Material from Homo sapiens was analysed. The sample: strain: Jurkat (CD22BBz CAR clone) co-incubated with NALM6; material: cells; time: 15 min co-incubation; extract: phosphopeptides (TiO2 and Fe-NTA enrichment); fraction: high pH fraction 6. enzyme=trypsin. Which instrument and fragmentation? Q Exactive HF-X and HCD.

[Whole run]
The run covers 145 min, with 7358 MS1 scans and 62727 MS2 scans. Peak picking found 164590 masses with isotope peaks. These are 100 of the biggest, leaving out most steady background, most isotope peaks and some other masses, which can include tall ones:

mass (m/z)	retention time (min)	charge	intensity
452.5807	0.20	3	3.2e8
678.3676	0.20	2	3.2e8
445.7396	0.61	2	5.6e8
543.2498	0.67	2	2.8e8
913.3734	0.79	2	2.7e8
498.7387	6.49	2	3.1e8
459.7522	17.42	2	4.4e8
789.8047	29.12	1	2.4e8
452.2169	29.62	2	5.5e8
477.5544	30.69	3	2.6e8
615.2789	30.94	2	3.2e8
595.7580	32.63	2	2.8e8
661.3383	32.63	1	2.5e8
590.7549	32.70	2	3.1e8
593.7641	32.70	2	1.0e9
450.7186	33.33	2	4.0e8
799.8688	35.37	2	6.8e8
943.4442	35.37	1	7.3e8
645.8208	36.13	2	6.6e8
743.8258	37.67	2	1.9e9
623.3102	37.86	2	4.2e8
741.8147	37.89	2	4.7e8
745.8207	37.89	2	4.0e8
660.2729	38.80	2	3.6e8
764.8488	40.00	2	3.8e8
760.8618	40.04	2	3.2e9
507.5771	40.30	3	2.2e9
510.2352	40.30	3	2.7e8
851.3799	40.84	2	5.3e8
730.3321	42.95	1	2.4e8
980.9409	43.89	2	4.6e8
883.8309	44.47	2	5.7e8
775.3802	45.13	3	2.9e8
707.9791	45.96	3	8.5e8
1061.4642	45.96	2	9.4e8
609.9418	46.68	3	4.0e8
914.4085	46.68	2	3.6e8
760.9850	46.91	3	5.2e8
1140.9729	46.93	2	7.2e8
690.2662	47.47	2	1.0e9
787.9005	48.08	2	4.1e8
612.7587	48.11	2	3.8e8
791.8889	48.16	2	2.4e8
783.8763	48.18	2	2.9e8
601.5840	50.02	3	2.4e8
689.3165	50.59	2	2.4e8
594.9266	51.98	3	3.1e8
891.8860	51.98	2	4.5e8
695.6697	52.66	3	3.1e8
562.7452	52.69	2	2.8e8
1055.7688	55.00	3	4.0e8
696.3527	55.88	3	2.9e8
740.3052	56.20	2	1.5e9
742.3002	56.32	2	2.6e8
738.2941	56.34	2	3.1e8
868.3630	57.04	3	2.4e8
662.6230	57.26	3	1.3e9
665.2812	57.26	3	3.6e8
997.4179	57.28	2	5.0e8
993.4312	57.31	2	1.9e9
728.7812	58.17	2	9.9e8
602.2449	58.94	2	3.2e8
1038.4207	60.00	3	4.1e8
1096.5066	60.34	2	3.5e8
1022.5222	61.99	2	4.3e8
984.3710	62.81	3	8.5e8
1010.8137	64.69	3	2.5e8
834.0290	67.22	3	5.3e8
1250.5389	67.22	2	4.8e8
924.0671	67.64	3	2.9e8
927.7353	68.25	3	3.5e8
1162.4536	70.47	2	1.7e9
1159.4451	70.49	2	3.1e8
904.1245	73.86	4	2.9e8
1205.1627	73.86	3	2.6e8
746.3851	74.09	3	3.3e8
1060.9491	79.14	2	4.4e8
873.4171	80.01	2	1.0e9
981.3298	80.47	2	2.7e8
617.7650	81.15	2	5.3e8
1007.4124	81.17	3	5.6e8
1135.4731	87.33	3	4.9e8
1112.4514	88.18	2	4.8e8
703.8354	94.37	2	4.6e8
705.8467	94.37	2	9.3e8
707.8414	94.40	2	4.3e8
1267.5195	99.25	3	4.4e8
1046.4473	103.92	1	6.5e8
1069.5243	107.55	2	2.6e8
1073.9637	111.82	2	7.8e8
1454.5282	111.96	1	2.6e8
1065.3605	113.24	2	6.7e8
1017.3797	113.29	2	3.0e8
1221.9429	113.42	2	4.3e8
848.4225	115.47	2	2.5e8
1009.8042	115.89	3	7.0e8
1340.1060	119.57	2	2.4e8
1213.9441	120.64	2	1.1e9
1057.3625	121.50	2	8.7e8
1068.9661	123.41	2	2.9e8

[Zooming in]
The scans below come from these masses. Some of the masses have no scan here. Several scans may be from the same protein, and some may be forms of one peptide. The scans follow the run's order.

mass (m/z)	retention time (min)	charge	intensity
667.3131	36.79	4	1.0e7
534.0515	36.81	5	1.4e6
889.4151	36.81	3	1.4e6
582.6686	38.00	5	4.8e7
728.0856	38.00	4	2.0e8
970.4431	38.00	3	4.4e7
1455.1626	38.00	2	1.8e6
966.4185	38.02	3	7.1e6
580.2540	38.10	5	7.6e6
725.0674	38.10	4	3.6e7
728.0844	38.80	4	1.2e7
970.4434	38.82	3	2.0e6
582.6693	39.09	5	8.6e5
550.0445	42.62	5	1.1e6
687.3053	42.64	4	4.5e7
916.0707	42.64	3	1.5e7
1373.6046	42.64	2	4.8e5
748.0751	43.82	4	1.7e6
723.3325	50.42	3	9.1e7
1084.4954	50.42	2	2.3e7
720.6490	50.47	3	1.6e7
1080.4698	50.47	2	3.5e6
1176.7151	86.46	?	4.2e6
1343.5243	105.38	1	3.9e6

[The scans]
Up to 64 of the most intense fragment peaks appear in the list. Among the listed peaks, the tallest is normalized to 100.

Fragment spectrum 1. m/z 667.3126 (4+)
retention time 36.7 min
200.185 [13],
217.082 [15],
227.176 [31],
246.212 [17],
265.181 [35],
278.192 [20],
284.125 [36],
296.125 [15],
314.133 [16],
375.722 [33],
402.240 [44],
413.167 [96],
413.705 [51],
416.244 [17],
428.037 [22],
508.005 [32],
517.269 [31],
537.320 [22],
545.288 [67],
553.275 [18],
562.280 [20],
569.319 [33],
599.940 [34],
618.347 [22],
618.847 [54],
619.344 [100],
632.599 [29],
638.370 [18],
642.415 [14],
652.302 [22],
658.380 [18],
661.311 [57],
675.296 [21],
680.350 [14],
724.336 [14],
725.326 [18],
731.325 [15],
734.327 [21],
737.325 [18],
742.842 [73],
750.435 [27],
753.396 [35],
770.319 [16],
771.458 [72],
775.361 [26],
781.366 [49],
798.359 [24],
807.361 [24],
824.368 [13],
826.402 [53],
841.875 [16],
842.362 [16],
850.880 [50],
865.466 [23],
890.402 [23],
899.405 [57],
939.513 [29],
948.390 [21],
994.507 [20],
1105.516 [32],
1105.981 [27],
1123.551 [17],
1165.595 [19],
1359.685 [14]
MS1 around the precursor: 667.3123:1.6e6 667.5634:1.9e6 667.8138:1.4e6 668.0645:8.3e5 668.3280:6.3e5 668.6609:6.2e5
Best match: LLK[+4.0251]PGEEPSEYT[+79.9663]DEEDTK[+4.0251]DHNK[+4.0251]
P(correct): 98%
Fragment ions:
265.181: y2
402.240: y3
517.269: y4
750.435: y6
375.722: y6++
865.466: y7
994.507: y8
1123.551: y9
562.280: y9++
948.390: y15++
632.599: y15+++
227.176: b2
642.415: b6
771.458: b7
553.275: y9-H2O++
661.311: y11-H3PO4++
742.842: y12-H3PO4++
807.361: y13-H3PO4++
850.880: y14-H3PO4++
899.405: y15-H3PO4++
284.125: int PGE
296.125: int EPS-H2O
314.133: int EPS
413.167: int PGEE
416.244: int K[+4.0251]PGE

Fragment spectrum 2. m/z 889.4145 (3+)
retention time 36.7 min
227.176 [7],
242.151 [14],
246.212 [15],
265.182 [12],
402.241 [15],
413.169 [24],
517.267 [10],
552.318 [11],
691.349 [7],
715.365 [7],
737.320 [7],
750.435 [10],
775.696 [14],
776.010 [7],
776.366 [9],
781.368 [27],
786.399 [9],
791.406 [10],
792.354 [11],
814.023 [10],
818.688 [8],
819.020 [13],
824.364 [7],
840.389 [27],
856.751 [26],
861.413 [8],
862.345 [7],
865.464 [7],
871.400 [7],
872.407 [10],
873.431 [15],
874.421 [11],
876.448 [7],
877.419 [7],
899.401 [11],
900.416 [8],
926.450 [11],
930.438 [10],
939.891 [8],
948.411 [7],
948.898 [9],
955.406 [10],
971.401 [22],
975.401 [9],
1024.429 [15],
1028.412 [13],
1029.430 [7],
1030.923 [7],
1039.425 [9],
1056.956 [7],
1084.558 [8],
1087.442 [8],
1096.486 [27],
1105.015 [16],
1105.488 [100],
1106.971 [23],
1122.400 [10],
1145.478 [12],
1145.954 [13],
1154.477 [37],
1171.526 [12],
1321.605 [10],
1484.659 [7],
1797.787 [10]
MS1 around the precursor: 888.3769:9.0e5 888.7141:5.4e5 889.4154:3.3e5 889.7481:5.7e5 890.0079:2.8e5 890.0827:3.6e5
Same neutral mass as scan 1, at another charge and at about the same time. Recurring here: scan 1's b2, y2, y3, y4, y6 and y7.
Best match: LLK[+4.0251]PGEEPSEYT[+79.9663]DEEDTK[+4.0251]DHNK[+4.0251]
P(correct): 80%
Also possible: LLK[+4.0251]PGEEPS[+79.9663]EYTDEEDTK[+4.0251]DHNK[+4.0251], 20%
Fragment ions, assuming the first:
265.182: y2
402.241: y3
517.267: y4
750.435: y6
865.464: y7
1154.477: y19++
814.023: y20+++
227.176: b2
1321.605: y11-H3PO4
899.401: y15-H3PO4++
1056.956: y18-H3PO4++
1105.488: y19-H3PO4++
1145.478: y19-H2O++
1145.954: y19-NH3++
856.751: p-H3PO4+++
413.169: int PGEE

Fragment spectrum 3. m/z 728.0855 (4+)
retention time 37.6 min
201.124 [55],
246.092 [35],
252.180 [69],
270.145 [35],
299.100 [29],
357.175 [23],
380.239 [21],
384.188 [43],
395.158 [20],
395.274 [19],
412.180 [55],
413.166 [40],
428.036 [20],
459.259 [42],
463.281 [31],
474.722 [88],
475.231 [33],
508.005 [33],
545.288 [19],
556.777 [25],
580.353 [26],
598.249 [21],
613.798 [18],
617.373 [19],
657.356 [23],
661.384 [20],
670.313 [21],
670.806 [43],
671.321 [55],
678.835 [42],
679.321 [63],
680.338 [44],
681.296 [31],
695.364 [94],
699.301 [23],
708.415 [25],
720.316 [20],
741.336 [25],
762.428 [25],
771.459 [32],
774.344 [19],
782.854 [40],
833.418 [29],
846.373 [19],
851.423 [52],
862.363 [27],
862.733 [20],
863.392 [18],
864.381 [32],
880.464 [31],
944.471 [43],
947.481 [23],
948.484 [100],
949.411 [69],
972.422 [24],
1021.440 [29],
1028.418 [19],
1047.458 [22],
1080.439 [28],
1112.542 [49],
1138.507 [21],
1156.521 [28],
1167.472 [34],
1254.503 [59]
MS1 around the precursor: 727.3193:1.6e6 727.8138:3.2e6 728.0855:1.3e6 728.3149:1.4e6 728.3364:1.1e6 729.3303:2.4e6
Best match: LLK[+4.0251]PGEEPSEYT[+79.9663]DEEDTK[+4.0251]DHNK[+4.0251]QD
P(correct): 30%
Also possible: LLK[+4.0251]PGEEPSEYTDEEDT[+79.9663]K[+4.0251]DHNK[+4.0251]QD, 10%; other, 60%
Fragment ions, assuming the first:
741.336: y12++
771.459: b7
782.854: y13-H3PO4++
864.381: y14-H3PO4++
972.422: y16-H3PO4++

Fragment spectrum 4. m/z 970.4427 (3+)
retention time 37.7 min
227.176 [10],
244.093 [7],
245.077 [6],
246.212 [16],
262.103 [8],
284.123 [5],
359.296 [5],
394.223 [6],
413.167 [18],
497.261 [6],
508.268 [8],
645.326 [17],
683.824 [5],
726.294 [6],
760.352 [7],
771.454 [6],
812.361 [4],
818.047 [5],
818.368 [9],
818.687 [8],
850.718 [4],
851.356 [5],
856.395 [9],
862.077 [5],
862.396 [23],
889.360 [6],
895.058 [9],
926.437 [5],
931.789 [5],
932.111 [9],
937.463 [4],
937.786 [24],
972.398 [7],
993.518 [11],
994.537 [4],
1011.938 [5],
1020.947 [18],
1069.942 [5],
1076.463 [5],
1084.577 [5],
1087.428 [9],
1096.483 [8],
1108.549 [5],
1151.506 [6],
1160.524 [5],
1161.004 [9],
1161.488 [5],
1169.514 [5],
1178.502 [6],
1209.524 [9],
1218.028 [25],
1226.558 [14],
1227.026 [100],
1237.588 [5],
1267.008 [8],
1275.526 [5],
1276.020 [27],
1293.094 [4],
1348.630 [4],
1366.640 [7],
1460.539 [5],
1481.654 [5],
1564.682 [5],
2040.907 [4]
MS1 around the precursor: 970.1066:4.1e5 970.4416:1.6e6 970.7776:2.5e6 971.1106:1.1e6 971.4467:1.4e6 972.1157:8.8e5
Compared with scan 1, the neutral mass is about 243.08 Da heavier. Recurring here: scan 1's b2 and b7. Shifted by that mass, divided by the ion's charge: scan 1's y2 to 508.268 (y4 here), y3 to 645.326 (y5 here), y4 to 760.352 (y6 here), y6 to 993.518 (y8 here), y6++ to 497.261 (y8++ here).
Best match: LLK[+4.0251]PGEEPSEYT[+79.9663]DEEDTK[+4.0251]DHNK[+4.0251]QD
P(correct): 85%
Also possible: LLK[+4.0251]PGEEPS[+79.9663]EYTDEEDTK[+4.0251]DHNK[+4.0251]QD, 15%
Fragment ions, assuming the first:
262.103: y2
394.223: y3
508.268: y4
645.326: y5
760.352: y6
993.518: y8
497.261: y8++
1108.549: y9
1237.588: y10
1366.640: y11
683.824: y11++
1481.654: y12
1069.942: y17++
1276.020: y21++
895.058: y22+++
227.176: b2
359.296: b3
771.454: b7
1084.577: b10
244.093: y2-H2O
245.077: y2-NH3
1348.630: y11-H2O
1564.682: y13-H3PO4
2040.907: y17-H3PO4
1020.947: y17-H3PO4++
1178.502: y20-H3PO4++
1227.026: y21-H3PO4++
1267.008: y21-H2O++
1293.094: y22-H3PO4++
937.786: p-H3PO4+++
246.212: int LK[+4.0251]
284.123: int PGE
413.167: int PGEE

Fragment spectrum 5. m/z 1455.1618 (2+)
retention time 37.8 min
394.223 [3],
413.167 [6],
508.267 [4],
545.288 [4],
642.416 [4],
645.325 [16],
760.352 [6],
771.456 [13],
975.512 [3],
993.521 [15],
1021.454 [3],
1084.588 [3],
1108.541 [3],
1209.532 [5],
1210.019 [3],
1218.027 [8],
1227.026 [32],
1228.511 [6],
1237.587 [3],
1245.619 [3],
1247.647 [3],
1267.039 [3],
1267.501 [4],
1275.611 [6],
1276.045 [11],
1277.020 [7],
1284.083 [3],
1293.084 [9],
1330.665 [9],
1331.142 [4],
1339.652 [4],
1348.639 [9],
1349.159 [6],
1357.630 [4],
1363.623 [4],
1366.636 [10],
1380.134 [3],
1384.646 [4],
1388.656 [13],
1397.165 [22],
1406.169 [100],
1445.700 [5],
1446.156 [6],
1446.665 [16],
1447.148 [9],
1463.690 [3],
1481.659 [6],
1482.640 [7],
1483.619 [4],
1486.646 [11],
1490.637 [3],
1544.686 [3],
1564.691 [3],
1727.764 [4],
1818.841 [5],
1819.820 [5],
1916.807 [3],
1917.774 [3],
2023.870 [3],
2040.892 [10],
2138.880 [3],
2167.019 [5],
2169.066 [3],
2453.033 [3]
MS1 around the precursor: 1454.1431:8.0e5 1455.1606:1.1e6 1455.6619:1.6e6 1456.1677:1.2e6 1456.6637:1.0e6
Same neutral mass as scan 4, in a different charge state and at about the same time. The peaks in common include that scan's y4, y5, y6, y8, y9, y10, y11 and y12.
Best match: LLK[+4.0251]PGEEPSEYT[+79.9663]DEEDTK[+4.0251]DHNK[+4.0251]QD
P(correct): 99%
Fragment ions:
394.223: y3
508.267: y4
645.325: y5
760.352: y6
993.521: y8
1108.541: y9
1237.587: y10
1366.636: y11
1481.659: y12
2138.880: y17
642.416: b6
771.456: b7
1084.588: b10
1247.647: b11
1916.807: b16
1388.656: b23++
975.512: y8-H2O
1564.691: y13-H3PO4
1727.764: y14-H3PO4
2040.892: y17-H3PO4
2453.033: y21-H3PO4
1227.026: y21-H3PO4++
1267.501: y21-NH3++
1293.084: y22-H3PO4++
1445.700: b13-H3PO4
1818.841: b16-H3PO4
2167.019: b19-H3PO4
1275.611: b22-H3PO4++
1339.652: b23-H3PO4++
1380.134: b23-NH3++
1406.169: p-H3PO4++
1446.156: p-H2O++
413.167: int PGEE
1446.665: p-H2O++ M+1

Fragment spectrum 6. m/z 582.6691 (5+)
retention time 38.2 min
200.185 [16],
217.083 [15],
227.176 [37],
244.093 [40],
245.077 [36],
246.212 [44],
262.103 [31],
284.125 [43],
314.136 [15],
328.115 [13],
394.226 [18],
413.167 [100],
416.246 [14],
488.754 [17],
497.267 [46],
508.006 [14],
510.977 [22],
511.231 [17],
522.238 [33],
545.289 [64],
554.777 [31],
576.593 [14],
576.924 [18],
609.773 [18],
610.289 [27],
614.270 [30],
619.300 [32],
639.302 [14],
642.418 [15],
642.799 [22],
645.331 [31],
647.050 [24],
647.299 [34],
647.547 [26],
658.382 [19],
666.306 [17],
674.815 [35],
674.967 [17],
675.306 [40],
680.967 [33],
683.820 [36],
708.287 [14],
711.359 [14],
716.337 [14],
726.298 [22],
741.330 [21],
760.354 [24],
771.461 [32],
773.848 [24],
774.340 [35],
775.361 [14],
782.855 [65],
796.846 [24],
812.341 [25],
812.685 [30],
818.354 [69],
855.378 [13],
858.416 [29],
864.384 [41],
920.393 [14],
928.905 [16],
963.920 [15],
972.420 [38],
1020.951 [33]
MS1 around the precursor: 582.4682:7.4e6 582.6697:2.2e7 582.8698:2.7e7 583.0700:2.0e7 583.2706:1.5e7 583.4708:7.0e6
Same neutral mass as scan 5, in a different charge state and at about the same time. The peaks in common include scan 5's b6, b7, y3, y5 and y6.
Best match: LLK[+4.0251]PGEEPSEYT[+79.9663]DEEDTK[+4.0251]DHNK[+4.0251]QD
P(correct): 95%
Fragment ions:
262.103: y2
394.226: y3
645.331: y5
760.354: y6
497.267: y8++
554.777: y9++
619.300: y10++
683.820: y11++
741.330: y12++
227.176: b2
642.418: b6
771.461: b7
244.093: y2-H2O
245.077: y2-NH3
488.754: y8-NH3++
610.289: y10-H2O++
674.815: y11-H2O++
675.306: y11-NH3++
782.855: y13-H3PO4++
864.384: y14-H3PO4++
928.905: y15-H3PO4++
972.420: y16-H3PO4++
1020.951: y17-H3PO4++
217.083: int SE
246.212: int LK[+4.0251]
284.125: int PGE
314.136: int EPS
413.167: int PGEE
416.246: int K[+4.0251]PGE

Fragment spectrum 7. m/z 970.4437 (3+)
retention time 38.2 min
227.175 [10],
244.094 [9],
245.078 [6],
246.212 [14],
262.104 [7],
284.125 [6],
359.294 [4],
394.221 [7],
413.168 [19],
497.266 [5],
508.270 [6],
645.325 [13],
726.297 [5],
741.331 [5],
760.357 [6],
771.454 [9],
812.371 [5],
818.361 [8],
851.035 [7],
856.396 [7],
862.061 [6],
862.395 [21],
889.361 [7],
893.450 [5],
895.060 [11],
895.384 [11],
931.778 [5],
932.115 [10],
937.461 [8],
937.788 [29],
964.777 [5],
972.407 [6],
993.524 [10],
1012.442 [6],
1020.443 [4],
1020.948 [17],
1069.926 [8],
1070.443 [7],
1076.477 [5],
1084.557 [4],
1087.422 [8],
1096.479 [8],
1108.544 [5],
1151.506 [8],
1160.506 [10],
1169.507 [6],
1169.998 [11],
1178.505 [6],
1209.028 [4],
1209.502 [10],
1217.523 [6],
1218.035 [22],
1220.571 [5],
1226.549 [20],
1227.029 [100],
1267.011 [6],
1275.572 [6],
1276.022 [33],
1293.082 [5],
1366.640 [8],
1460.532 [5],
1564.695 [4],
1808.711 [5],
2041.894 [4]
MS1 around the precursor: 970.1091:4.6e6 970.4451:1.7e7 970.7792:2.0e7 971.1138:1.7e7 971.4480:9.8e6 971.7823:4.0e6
The same neutral mass as scan 6, in a different charge state and at about the same time. Shared peaks include that scan's b2, b7, y2, y3, y5, y6, y8++ and y12++.
Best match: LLK[+4.0251]PGEEPSEYT[+79.9663]DEEDTK[+4.0251]DHNK[+4.0251]QD
P(correct): 60%
Also possible: LLK[+4.0251]PGEEPS[+79.9663]EYTDEEDTK[+4.0251]DHNK[+4.0251]QD, 35%
Fragment ions, assuming the first:
262.104: y2
394.221: y3
508.270: y4
645.325: y5
760.357: y6
993.524: y8
497.266: y8++
1108.544: y9
1366.640: y11
741.331: y12++
1069.926: y17++
1276.022: y21++
227.175: b2
359.294: b3
771.454: b7
244.094: y2-H2O
245.078: y2-NH3
1220.571: y10-NH3
1564.695: y13-H3PO4
1808.711: y14-NH3
972.407: y16-H3PO4++
1020.948: y17-H3PO4++
1178.505: y20-H3PO4++
1227.029: y21-H3PO4++
1267.011: y21-H2O++
1293.082: y22-H3PO4++
937.788: p-H3PO4+++
964.777: p-NH3+++
246.212: int LK[+4.0251]
284.125: int PGE
413.168: int PGEE

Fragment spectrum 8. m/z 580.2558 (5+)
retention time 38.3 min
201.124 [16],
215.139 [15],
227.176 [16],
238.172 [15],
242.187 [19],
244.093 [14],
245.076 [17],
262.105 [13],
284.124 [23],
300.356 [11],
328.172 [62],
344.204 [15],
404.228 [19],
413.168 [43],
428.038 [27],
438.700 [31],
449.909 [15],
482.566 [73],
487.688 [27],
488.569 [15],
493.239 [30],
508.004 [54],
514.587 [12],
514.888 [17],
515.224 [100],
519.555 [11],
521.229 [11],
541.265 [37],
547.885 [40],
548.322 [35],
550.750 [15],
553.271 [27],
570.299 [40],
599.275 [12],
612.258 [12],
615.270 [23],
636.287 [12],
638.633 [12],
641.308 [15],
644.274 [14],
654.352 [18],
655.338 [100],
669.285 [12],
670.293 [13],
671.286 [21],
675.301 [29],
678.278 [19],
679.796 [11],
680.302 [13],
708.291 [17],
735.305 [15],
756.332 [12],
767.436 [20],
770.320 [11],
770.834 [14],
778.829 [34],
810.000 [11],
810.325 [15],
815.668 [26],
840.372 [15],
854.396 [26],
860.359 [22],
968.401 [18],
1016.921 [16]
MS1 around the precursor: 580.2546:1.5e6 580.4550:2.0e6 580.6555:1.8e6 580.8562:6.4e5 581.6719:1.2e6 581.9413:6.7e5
Best match: LLKPGEEPSEYT[+79.9663]DEEDTKDHNKQD
P(correct): 90%
Also possible: LLKPGEEPS[+79.9663]EYTDEEDTKDHNKQD, 5%
Fragment ions, assuming the first:
262.105: y2
641.308: y5
756.332: y6
493.239: y8++
550.750: y9++
615.270: y10++
679.796: y11++
227.176: b2
767.436: b7
770.320: b13++
244.093: y2-H2O
245.076: y2-NH3
671.286: y11-NH3++
778.829: y13-H3PO4++
860.359: y14-H3PO4++
968.401: y16-H3PO4++
1016.921: y17-H3PO4++
284.124: int PGE
413.168: int PGEE
680.302: y11++ M+1

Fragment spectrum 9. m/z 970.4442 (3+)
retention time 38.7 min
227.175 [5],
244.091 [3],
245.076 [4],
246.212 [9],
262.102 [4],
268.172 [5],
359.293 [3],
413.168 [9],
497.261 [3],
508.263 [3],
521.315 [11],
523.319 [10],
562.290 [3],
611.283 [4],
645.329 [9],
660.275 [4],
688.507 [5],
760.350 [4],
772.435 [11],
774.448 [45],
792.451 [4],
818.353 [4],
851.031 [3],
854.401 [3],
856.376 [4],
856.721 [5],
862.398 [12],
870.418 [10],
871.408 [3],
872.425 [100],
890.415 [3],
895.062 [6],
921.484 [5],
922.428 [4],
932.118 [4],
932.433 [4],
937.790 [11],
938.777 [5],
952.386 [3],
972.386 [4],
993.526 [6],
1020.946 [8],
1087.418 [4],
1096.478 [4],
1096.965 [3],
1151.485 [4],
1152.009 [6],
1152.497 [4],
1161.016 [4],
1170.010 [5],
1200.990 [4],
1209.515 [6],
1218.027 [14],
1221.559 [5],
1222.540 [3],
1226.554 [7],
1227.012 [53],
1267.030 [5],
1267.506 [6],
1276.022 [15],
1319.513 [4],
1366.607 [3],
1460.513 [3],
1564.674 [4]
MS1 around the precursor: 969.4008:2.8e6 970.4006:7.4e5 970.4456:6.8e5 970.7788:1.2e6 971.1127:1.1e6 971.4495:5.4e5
The same neutral mass as scan 6, in a different charge state. Recurring here: that scan's b2, y2, y5, y6 and y8++.
Best match: LLK[+4.0251]PGEEPSEYT[+79.9663]DEEDTK[+4.0251]DHNK[+4.0251]QD
P(correct): 50%
Also possible: LLK[+4.0251]PGEEPS[+79.9663]EYTDEEDTK[+4.0251]DHNK[+4.0251]QD, 40%
Fragment ions, assuming the first:
262.102: y2
508.263: y4
645.329: y5
760.350: y6
993.526: y8
497.261: y8++
1366.607: y11
1276.022: y21++
227.175: b2
359.293: b3
244.091: y2-H2O
245.076: y2-NH3
1564.674: y13-H3PO4
1020.946: y17-H3PO4++
1227.012: y21-H3PO4++
1267.030: y21-H2O++
1267.506: y21-NH3++
937.790: p-H3PO4+++
413.168: int PGEE

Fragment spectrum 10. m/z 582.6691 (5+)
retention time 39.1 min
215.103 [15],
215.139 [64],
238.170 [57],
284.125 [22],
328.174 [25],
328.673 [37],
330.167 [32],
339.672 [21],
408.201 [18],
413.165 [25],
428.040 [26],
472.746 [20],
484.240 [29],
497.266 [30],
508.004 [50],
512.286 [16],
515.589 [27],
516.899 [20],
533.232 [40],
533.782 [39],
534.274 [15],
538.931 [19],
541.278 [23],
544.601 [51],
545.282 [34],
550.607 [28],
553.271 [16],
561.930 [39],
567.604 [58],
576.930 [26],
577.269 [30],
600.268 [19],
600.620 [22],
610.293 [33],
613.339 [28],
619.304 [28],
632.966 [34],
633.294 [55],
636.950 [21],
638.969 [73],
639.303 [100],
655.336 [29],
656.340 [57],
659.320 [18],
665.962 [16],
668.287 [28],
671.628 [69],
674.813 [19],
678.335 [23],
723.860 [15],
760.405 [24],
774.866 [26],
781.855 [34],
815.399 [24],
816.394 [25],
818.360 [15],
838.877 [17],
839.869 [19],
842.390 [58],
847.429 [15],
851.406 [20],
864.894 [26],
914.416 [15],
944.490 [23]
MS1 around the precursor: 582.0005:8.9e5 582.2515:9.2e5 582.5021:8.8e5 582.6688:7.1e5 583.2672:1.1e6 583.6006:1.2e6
Best match: unassigned

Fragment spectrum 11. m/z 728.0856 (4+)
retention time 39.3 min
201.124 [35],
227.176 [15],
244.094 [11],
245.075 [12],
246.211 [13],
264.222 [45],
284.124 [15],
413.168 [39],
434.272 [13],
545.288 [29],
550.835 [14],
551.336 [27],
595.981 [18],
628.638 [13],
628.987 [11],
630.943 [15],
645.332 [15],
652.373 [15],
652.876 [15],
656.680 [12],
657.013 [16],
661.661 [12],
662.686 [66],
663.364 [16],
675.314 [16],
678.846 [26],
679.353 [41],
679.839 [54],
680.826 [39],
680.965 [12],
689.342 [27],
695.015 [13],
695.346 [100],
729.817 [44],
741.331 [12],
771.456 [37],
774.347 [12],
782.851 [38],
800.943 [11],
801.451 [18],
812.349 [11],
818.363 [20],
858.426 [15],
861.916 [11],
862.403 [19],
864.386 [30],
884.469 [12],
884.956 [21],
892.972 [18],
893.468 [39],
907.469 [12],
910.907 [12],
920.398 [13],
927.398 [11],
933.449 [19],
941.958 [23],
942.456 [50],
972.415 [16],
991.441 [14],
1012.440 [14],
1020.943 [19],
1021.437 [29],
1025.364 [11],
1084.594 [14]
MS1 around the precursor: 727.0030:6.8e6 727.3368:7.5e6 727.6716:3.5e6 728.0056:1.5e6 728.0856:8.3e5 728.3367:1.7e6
The same neutral mass as scan 6, at another charge. The peaks in common include scan 6's b2, b7, y5 and y12++.
Best match: LLK[+4.0251]PGEEPSEYT[+79.9663]DEEDTK[+4.0251]DHNK[+4.0251]QD
P(correct): 50%
Also possible: LLK[+4.0251]PGEEPSEYTDEEDT[+79.9663]K[+4.0251]DHNK[+4.0251]QD, 20%; other, 30%
Fragment ions, assuming the first:
645.332: y5
741.331: y12++
227.176: b2
771.456: b7
1084.594: b10
244.094: y2-H2O
245.075: y2-NH3
675.314: y11-NH3++
782.851: y13-H3PO4++
864.386: y14-H3PO4++
972.415: y16-H3PO4++
1020.943: y17-H3PO4++
1021.437: y17-H3PO4++ M+1

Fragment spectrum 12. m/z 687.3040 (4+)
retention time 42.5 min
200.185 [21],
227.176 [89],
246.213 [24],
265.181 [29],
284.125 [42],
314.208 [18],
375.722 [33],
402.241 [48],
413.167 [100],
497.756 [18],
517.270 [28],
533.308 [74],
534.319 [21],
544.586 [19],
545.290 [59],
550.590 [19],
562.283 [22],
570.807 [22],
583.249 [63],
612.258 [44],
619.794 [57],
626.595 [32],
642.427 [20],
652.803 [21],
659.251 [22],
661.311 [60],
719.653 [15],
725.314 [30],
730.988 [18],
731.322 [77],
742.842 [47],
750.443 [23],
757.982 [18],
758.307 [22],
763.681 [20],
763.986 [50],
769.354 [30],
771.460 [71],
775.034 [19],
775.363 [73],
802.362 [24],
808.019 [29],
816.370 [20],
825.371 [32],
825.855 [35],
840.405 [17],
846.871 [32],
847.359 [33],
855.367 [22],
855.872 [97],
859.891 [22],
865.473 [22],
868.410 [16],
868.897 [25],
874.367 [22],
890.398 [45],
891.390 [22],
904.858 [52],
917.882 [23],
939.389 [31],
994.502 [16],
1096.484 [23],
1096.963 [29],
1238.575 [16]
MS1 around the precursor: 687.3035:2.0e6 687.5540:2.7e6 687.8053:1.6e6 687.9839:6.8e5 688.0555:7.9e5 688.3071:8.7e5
Relative to scan 1, the neutral mass is about 79.97 Da heavier. Recurring here: that scan's y2, y3, y4, y6, y6++, y7, y8 and y9++. Shifted by that mass, divided by the ion's charge: that scan's y15+++ to 659.251.
Best match: LLK[+4.0251]PGEEPS[+79.9663]EYT[+79.9663]DEEDTK[+4.0251]DHNK[+4.0251]
P(correct): 98%
Fragment ions:
265.181: y2
402.241: y3
517.270: y4
750.443: y6
375.722: y6++
865.473: y7
994.502: y8
497.756: y8++
562.283: y9++
1238.575: y10
619.794: y10++
659.251: y15+++
227.176: b2
771.460: b7
661.311: y11-H3PO4++
742.842: y12-H3PO4++
847.359: y13-H2O++
939.389: y15-H3PO4++
284.125: int PGE
413.167: int PGEE

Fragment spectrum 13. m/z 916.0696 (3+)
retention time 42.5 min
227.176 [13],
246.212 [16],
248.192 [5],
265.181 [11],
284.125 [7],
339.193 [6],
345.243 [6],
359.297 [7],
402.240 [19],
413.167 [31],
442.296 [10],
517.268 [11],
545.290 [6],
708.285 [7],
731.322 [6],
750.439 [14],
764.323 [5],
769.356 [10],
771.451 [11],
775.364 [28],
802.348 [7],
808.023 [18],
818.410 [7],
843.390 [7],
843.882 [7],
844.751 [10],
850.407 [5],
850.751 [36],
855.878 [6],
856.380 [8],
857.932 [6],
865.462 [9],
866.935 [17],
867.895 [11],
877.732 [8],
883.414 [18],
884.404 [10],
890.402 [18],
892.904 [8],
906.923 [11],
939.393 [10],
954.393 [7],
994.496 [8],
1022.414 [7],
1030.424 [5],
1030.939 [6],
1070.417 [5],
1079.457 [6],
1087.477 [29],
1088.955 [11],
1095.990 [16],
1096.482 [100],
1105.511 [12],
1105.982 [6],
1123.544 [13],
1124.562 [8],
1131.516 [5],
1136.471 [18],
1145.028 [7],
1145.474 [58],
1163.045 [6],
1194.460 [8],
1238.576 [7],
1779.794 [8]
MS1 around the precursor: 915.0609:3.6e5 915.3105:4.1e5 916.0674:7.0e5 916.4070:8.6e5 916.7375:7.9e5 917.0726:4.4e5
Same neutral mass as scan 12, in a different charge state and at about the same time. Shared peaks include that scan's b7, y2, y3, y4, y6, y7, y8 and y10.
Best match: LLK[+4.0251]PGEEPS[+79.9663]EYT[+79.9663]DEEDTK[+4.0251]DHNK[+4.0251]
P(correct): 55%
Also possible: LLK[+4.0251]PGEEPS[+79.9663]EY[+79.9663]TDEEDTK[+4.0251]DHNK[+4.0251], 35%; LLK[+4.0251]PGEEPSEY[+79.9663]T[+79.9663]DEEDTK[+4.0251]DHNK[+4.0251], 10%
Fragment ions, assuming the first:
265.181: y2
402.240: y3
517.268: y4
750.439: y6
865.462: y7
994.496: y8
1123.544: y9
1238.576: y10
1194.460: y19++
227.176: b2
359.297: b3
771.451: b7
939.393: y15-H3PO4++
1145.474: y19-H3PO4++
883.414: p-H3PO4+++
284.125: int PGE
413.167: int PGEE

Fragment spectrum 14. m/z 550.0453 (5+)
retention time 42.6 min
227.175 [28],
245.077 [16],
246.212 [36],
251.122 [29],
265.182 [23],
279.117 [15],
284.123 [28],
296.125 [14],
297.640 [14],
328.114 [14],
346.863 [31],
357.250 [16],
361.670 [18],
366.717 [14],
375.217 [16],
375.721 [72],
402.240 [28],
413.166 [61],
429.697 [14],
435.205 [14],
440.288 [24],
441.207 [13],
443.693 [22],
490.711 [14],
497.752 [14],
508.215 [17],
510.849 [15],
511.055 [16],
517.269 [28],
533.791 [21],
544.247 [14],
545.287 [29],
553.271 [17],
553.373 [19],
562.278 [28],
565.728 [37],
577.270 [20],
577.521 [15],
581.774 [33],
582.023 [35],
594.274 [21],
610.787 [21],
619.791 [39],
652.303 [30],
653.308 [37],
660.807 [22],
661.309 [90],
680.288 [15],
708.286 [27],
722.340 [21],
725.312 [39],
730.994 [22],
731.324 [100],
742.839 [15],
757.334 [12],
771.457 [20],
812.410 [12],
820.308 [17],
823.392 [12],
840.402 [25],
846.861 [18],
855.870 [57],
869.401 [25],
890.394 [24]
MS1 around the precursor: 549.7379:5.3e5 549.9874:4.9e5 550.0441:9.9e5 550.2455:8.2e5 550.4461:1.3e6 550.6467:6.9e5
Same neutral mass as scan 12, at another charge and at about the same time. A modification may sit on another residue here, which would move the fragments between the two sites. Recurring here: scan 12's b2, b7, y2, y3 and y4.
Best match: LLK[+4.0251]PGEEPS[+79.9663]EYTDEEDT[+79.9663]K[+4.0251]DHNK[+4.0251]
P(correct): 55%
Also possible: LLK[+4.0251]PGEEPS[+79.9663]EYT[+79.9663]DEEDTK[+4.0251]DHNK[+4.0251], 30%
Fragment ions, assuming the first:
265.182: y2
402.240: y3
517.269: y4
227.175: b2
771.457: b7
366.717: y6-H3PO4++
553.271: y9-H3PO4++
610.787: y10-H3PO4++
661.309: y11-H3PO4++
742.839: y12-H3PO4++
533.791: b10-H3PO4++

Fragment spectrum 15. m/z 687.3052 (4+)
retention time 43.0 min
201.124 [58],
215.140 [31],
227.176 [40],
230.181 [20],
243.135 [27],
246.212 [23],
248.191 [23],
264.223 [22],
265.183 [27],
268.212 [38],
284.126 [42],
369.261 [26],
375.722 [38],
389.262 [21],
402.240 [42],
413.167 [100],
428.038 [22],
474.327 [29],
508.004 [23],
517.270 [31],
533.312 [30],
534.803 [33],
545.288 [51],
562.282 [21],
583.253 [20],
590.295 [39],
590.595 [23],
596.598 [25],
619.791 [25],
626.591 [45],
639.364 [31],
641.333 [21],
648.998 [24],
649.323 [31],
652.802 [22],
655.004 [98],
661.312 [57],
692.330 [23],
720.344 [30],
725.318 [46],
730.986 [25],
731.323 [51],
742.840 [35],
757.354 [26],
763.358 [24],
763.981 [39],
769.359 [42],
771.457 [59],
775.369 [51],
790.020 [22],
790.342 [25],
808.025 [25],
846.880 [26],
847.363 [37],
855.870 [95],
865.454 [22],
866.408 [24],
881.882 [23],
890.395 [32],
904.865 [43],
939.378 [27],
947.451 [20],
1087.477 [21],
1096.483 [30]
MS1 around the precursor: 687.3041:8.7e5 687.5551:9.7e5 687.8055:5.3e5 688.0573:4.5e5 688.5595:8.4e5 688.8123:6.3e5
The same precursor as scan 12. Recurring here: that scan's b7, y2, y3, y4, y6++, y7, y9++ and y10++.
Best match: LLK[+4.0251]PGEEPS[+79.9663]EYT[+79.9663]DEEDTK[+4.0251]DHNK[+4.0251]
P(correct): 95%
Fragment ions:
265.183: y2
402.240: y3
517.270: y4
375.722: y6++
865.454: y7
562.282: y9++
619.791: y10++
227.176: b2
771.457: b7
661.312: y11-H3PO4++
742.840: y12-H3PO4++
939.378: y15-H3PO4++

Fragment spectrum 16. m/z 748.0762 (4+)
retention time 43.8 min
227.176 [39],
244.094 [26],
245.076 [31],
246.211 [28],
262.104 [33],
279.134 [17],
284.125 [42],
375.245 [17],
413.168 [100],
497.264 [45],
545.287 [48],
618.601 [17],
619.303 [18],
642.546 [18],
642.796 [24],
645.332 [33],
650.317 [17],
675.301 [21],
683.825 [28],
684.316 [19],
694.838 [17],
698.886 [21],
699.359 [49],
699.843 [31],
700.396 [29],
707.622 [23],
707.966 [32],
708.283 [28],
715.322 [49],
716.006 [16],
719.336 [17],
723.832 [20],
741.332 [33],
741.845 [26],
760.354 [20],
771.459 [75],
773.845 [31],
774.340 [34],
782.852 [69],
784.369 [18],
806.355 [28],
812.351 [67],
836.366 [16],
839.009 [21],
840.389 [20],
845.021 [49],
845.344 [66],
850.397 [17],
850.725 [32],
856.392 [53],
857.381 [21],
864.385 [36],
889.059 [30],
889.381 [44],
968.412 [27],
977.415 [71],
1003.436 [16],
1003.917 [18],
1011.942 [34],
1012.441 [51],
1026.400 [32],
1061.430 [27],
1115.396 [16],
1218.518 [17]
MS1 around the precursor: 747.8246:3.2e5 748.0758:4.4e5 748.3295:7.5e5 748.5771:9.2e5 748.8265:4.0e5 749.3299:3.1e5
Relative to scan 6, this peptide measures about 79.97 Da heavier. Shared peaks include that scan's b7, y2, y5, y6, y8++, y10++, y11++ and y12++.
Best match: LLK[+4.0251]PGEEPS[+79.9663]EYT[+79.9663]DEEDTK[+4.0251]DHNK[+4.0251]QD
P(correct): 85%
Also possible: other, 15%
Fragment ions:
262.104: y2
645.332: y5
760.354: y6
497.264: y8++
619.303: y10++
683.825: y11++
741.332: y12++
227.176: b2
771.459: b7
244.094: y2-H2O
245.076: y2-NH3
675.301: y11-NH3++
782.852: y13-H3PO4++
864.385: y14-H3PO4++
284.125: int PGE
413.168: int PGEE

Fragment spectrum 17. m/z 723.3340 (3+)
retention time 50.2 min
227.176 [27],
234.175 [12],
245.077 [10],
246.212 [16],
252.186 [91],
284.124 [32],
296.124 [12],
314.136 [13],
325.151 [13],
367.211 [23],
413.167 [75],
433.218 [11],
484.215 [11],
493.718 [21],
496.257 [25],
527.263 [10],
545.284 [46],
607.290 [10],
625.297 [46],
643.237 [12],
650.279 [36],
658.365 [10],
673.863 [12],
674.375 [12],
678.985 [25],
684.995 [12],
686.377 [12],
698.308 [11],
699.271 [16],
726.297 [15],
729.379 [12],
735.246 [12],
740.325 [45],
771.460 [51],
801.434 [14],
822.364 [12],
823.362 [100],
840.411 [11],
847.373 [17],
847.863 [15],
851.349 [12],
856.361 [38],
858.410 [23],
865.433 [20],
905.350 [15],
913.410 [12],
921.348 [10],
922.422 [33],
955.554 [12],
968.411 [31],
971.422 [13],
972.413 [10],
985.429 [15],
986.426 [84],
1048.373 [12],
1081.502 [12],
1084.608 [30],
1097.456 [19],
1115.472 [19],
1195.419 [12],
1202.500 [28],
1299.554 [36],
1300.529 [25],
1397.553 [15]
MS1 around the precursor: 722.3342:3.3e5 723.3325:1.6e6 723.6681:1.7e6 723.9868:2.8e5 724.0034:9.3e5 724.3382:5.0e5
Relative to scan 1, the neutral mass is about 498.24 Da lighter. Shared peaks include that scan's b2 and b7. Shifted by that mass, divided by the ion's charge: scan 1's y6 to 252.186 (y2 here), y8 to 496.257 (y4 here), y9 to 625.297 (y5 here), y15++ to 699.271 (y11++ here).
Best match: LLK[+4.0251]PGEEPSEYT[+79.9663]DEEDTK[+4.0251]
P(correct): 99%
Fragment ions:
252.186: y2
367.211: y3
496.257: y4
625.297: y5
740.325: y6
921.348: y7
1397.553: y11
699.271: y11++
905.350: y15++
971.422: y16++
227.176: b2
771.460: b7
955.554: b9
234.175: y2-H2O
607.290: y5-H2O
823.362: y7-H3PO4
986.426: y8-H3PO4
493.718: y8-H3PO4++
1115.472: y9-H3PO4
1195.419: y9-H2O
1202.500: y10-H3PO4
1299.554: y11-H3PO4
650.279: y11-H3PO4++
856.361: y15-H3PO4++
922.422: y16-H3PO4++
245.077: int DE
246.212: int LK[+4.0251]
284.124: int PGE
296.124: int EPS-H2O
314.136: int EPS
413.167: int PGEE

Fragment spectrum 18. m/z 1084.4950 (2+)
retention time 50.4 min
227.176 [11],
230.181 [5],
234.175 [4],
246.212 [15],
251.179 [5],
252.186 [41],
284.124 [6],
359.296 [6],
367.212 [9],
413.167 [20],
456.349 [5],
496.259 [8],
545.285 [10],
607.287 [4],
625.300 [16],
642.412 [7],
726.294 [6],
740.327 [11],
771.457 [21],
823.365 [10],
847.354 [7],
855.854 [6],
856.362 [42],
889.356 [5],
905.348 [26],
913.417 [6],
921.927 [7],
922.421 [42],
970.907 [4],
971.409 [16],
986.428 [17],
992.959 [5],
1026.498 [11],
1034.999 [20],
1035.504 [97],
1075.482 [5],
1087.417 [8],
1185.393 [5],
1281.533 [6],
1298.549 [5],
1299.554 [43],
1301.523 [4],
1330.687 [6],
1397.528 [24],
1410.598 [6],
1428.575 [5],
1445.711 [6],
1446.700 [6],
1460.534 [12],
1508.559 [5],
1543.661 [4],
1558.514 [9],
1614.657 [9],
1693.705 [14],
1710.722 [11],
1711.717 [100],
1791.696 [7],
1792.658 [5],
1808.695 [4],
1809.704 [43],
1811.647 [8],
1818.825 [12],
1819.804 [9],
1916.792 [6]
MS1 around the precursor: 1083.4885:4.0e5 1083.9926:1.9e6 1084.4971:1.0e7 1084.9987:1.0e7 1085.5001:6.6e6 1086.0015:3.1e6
The same neutral mass as scan 17, at another charge and at about the same time. Shared peaks include that scan's y2, y3, y4, y5, y6, y11, y15++ and y16++.
Best match: LLK[+4.0251]PGEEPSEYT[+79.9663]DEEDTK[+4.0251]
P(correct): 85%
Also possible: LLK[+4.0251]PGEEPS[+79.9663]EYTDEEDTK[+4.0251], 10%
Fragment ions, assuming the first:
252.186: y2
367.212: y3
496.259: y4
625.300: y5
740.327: y6
1397.528: y11
1809.704: y15
905.348: y15++
971.409: y16++
227.176: b2
359.296: b3
456.349: b4
642.412: b6
771.457: b7
1916.792: b16
234.175: y2-H2O
607.287: y5-H2O
823.365: y7-H3PO4
986.428: y8-H3PO4
1299.554: y11-H3PO4
1508.559: y12-H2O
1614.657: y14-H3PO4
1711.717: y15-H3PO4
1791.696: y15-H2O
1792.658: y15-NH3
856.362: y15-H3PO4++
922.421: y16-H3PO4++
1330.687: b12-H3PO4
1445.711: b13-H3PO4
1818.825: b16-H3PO4
1035.504: p-H3PO4++
1075.482: p-H2O++
230.181: int K[+4.0251]P
246.212: int LK[+4.0251]
284.124: int PGE
413.167: int PGEE

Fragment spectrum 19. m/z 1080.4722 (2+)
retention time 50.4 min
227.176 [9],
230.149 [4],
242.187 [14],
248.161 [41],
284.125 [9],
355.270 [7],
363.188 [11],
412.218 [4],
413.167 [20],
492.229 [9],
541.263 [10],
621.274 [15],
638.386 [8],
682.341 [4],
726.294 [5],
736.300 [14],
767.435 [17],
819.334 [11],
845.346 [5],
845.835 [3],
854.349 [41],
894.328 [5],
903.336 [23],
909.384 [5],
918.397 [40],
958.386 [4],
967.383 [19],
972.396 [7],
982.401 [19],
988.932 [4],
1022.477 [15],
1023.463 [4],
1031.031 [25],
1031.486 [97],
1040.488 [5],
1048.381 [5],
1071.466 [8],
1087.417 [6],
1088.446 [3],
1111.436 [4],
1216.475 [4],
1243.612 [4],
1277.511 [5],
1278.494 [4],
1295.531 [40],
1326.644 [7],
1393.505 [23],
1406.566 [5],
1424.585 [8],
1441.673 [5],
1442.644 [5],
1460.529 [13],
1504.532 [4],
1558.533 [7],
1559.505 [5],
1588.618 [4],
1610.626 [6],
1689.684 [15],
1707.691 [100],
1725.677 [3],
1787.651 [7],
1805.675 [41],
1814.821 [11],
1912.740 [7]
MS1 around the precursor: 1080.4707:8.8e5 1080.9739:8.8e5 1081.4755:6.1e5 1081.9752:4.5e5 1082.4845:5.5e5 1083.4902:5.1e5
Best match: LLKPGEEPSEYT[+79.9663]DEEDTK
P(correct): 98%
Fragment ions:
248.161: y2
363.188: y3
492.229: y4
621.274: y5
736.300: y6
1393.505: y11
1805.675: y15
903.336: y15++
967.383: y16++
227.176: b2
355.270: b3
638.386: b6
767.435: b7
1243.612: b11
230.149: y2-H2O
819.334: y7-H3PO4
982.401: y8-H3PO4
1111.436: y9-H3PO4
1295.531: y11-H3PO4
1424.585: y12-H3PO4
1504.532: y12-H2O
1610.626: y14-H3PO4
1707.691: y15-H3PO4
1787.651: y15-H2O
854.349: y15-H3PO4++
894.328: y15-H2O++
918.397: y16-H3PO4++
958.386: y16-H2O++
1326.644: b12-H3PO4
1441.673: b13-H3PO4
1031.486: p-H3PO4++
1071.466: p-H2O++
242.187: int LK
284.125: int PGE
412.218: int KPGE
413.167: int PGEE

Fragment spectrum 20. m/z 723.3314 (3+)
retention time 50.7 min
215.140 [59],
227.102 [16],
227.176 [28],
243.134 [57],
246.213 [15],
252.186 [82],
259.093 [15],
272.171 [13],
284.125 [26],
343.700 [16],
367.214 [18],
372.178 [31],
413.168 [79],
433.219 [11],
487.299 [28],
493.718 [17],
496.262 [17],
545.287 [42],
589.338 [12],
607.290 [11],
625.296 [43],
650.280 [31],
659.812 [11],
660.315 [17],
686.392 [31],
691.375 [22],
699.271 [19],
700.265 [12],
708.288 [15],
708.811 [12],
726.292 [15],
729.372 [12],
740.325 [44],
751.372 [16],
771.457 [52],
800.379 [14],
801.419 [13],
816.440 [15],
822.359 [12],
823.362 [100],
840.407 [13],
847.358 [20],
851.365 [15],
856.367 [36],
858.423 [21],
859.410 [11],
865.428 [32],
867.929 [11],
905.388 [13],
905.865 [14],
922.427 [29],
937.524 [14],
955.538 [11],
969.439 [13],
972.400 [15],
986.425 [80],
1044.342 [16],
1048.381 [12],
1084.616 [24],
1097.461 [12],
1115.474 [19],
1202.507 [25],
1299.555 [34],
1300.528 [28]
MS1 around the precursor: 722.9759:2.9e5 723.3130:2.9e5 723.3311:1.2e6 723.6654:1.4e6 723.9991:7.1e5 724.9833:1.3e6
Same neutral mass as scan 18, at another charge and at about the same time. Shared peaks include that scan's b2, b7, y2, y3, y4, y5 and y6.
Best match: LLK[+4.0251]PGEEPSEYT[+79.9663]DEEDTK[+4.0251]
P(correct): 99%
Fragment ions:
252.186: y2
367.214: y3
496.262: y4
625.296: y5
740.325: y6
699.271: y11++
227.176: b2
771.457: b7
955.538: b9
607.290: y5-H2O
823.362: y7-H3PO4
986.425: y8-H3PO4
493.718: y8-H3PO4++
1115.474: y9-H3PO4
1202.507: y10-H3PO4
1299.555: y11-H3PO4
650.280: y11-H3PO4++
856.367: y15-H3PO4++
922.427: y16-H3PO4++
937.524: b9-H2O
227.102: int EP
246.213: int LK[+4.0251]
259.093: int EE
284.125: int PGE
413.168: int PGEE

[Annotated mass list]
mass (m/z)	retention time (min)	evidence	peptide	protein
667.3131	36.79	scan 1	LLK[+4.0251]PGEEPSEYT[+79.9663]DEEDTK[+4.0251]DHNK[+4.0251]	PGRMC2
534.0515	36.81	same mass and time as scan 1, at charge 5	LLK[+4.0251]PGEEPSEYT[+79.9663]DEEDTK[+4.0251]DHNK[+4.0251]	PGRMC2
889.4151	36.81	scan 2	LLK[+4.0251]PGEEPSEYT[+79.9663]DEEDTK[+4.0251]DHNK[+4.0251] (site uncertain)	PGRMC2
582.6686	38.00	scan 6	LLK[+4.0251]PGEEPSEYT[+79.9663]DEEDTK[+4.0251]DHNK[+4.0251]QD	PGRMC2
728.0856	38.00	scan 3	LLK[+4.0251]PGEEPSEYT[+79.9663]DEEDTK[+4.0251]DHNK[+4.0251]QD (only a guess)	PGRMC2, if the peptide is right
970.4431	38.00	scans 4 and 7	LLK[+4.0251]PGEEPSEYT[+79.9663]DEEDTK[+4.0251]DHNK[+4.0251]QD (site uncertain)	PGRMC2
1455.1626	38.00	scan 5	LLK[+4.0251]PGEEPSEYT[+79.9663]DEEDTK[+4.0251]DHNK[+4.0251]QD	PGRMC2
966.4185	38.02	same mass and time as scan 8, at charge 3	LLKPGEEPSEYT[+79.9663]DEEDTKDHNKQD (site uncertain)	PGRMC2
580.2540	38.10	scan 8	LLKPGEEPSEYT[+79.9663]DEEDTKDHNKQD (site uncertain)	PGRMC2
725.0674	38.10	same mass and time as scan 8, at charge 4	LLKPGEEPSEYT[+79.9663]DEEDTKDHNKQD (site uncertain)	PGRMC2
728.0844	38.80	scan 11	LLK[+4.0251]PGEEPSEYT[+79.9663]DEEDTK[+4.0251]DHNK[+4.0251]QD (uncertain)	PGRMC2, if the peptide is right
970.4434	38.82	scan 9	LLK[+4.0251]PGEEPSEYT[+79.9663]DEEDTK[+4.0251]DHNK[+4.0251]QD (site uncertain)	PGRMC2
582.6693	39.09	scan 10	no label	-
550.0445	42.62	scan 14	LLK[+4.0251]PGEEPS[+79.9663]EYTDEEDT[+79.9663]K[+4.0251]DHNK[+4.0251] (site uncertain)	PGRMC2
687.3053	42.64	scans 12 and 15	LLK[+4.0251]PGEEPS[+79.9663]EYT[+79.9663]DEEDTK[+4.0251]DHNK[+4.0251]	PGRMC2
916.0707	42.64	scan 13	LLK[+4.0251]PGEEPS[+79.9663]EYT[+79.9663]DEEDTK[+4.0251]DHNK[+4.0251] (site uncertain)	PGRMC2
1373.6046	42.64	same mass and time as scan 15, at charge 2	LLK[+4.0251]PGEEPS[+79.9663]EYT[+79.9663]DEEDTK[+4.0251]DHNK[+4.0251]	PGRMC2
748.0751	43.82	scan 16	LLK[+4.0251]PGEEPS[+79.9663]EYT[+79.9663]DEEDTK[+4.0251]DHNK[+4.0251]QD	PGRMC2
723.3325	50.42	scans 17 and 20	LLK[+4.0251]PGEEPSEYT[+79.9663]DEEDTK[+4.0251]	PGRMC2
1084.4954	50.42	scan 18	LLK[+4.0251]PGEEPSEYT[+79.9663]DEEDTK[+4.0251] (site uncertain)	PGRMC2
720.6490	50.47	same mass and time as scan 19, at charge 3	LLKPGEEPSEYT[+79.9663]DEEDTK	PGRMC2
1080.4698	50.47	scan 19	LLKPGEEPSEYT[+79.9663]DEEDTK	PGRMC2
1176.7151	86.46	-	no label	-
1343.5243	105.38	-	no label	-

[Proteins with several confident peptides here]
- Scans 1, 2, 4, 5, 6, 7, 8, 9, 12, 13, 14, 15, 16, 17, 18, 19 and 20: 3 peptides of Membrane-associated progesterone receptor component 2 (PGRMC2, O15173). These scans cover residues 200-223 of its 223 residues. Scans 3 and 11 may belong here too.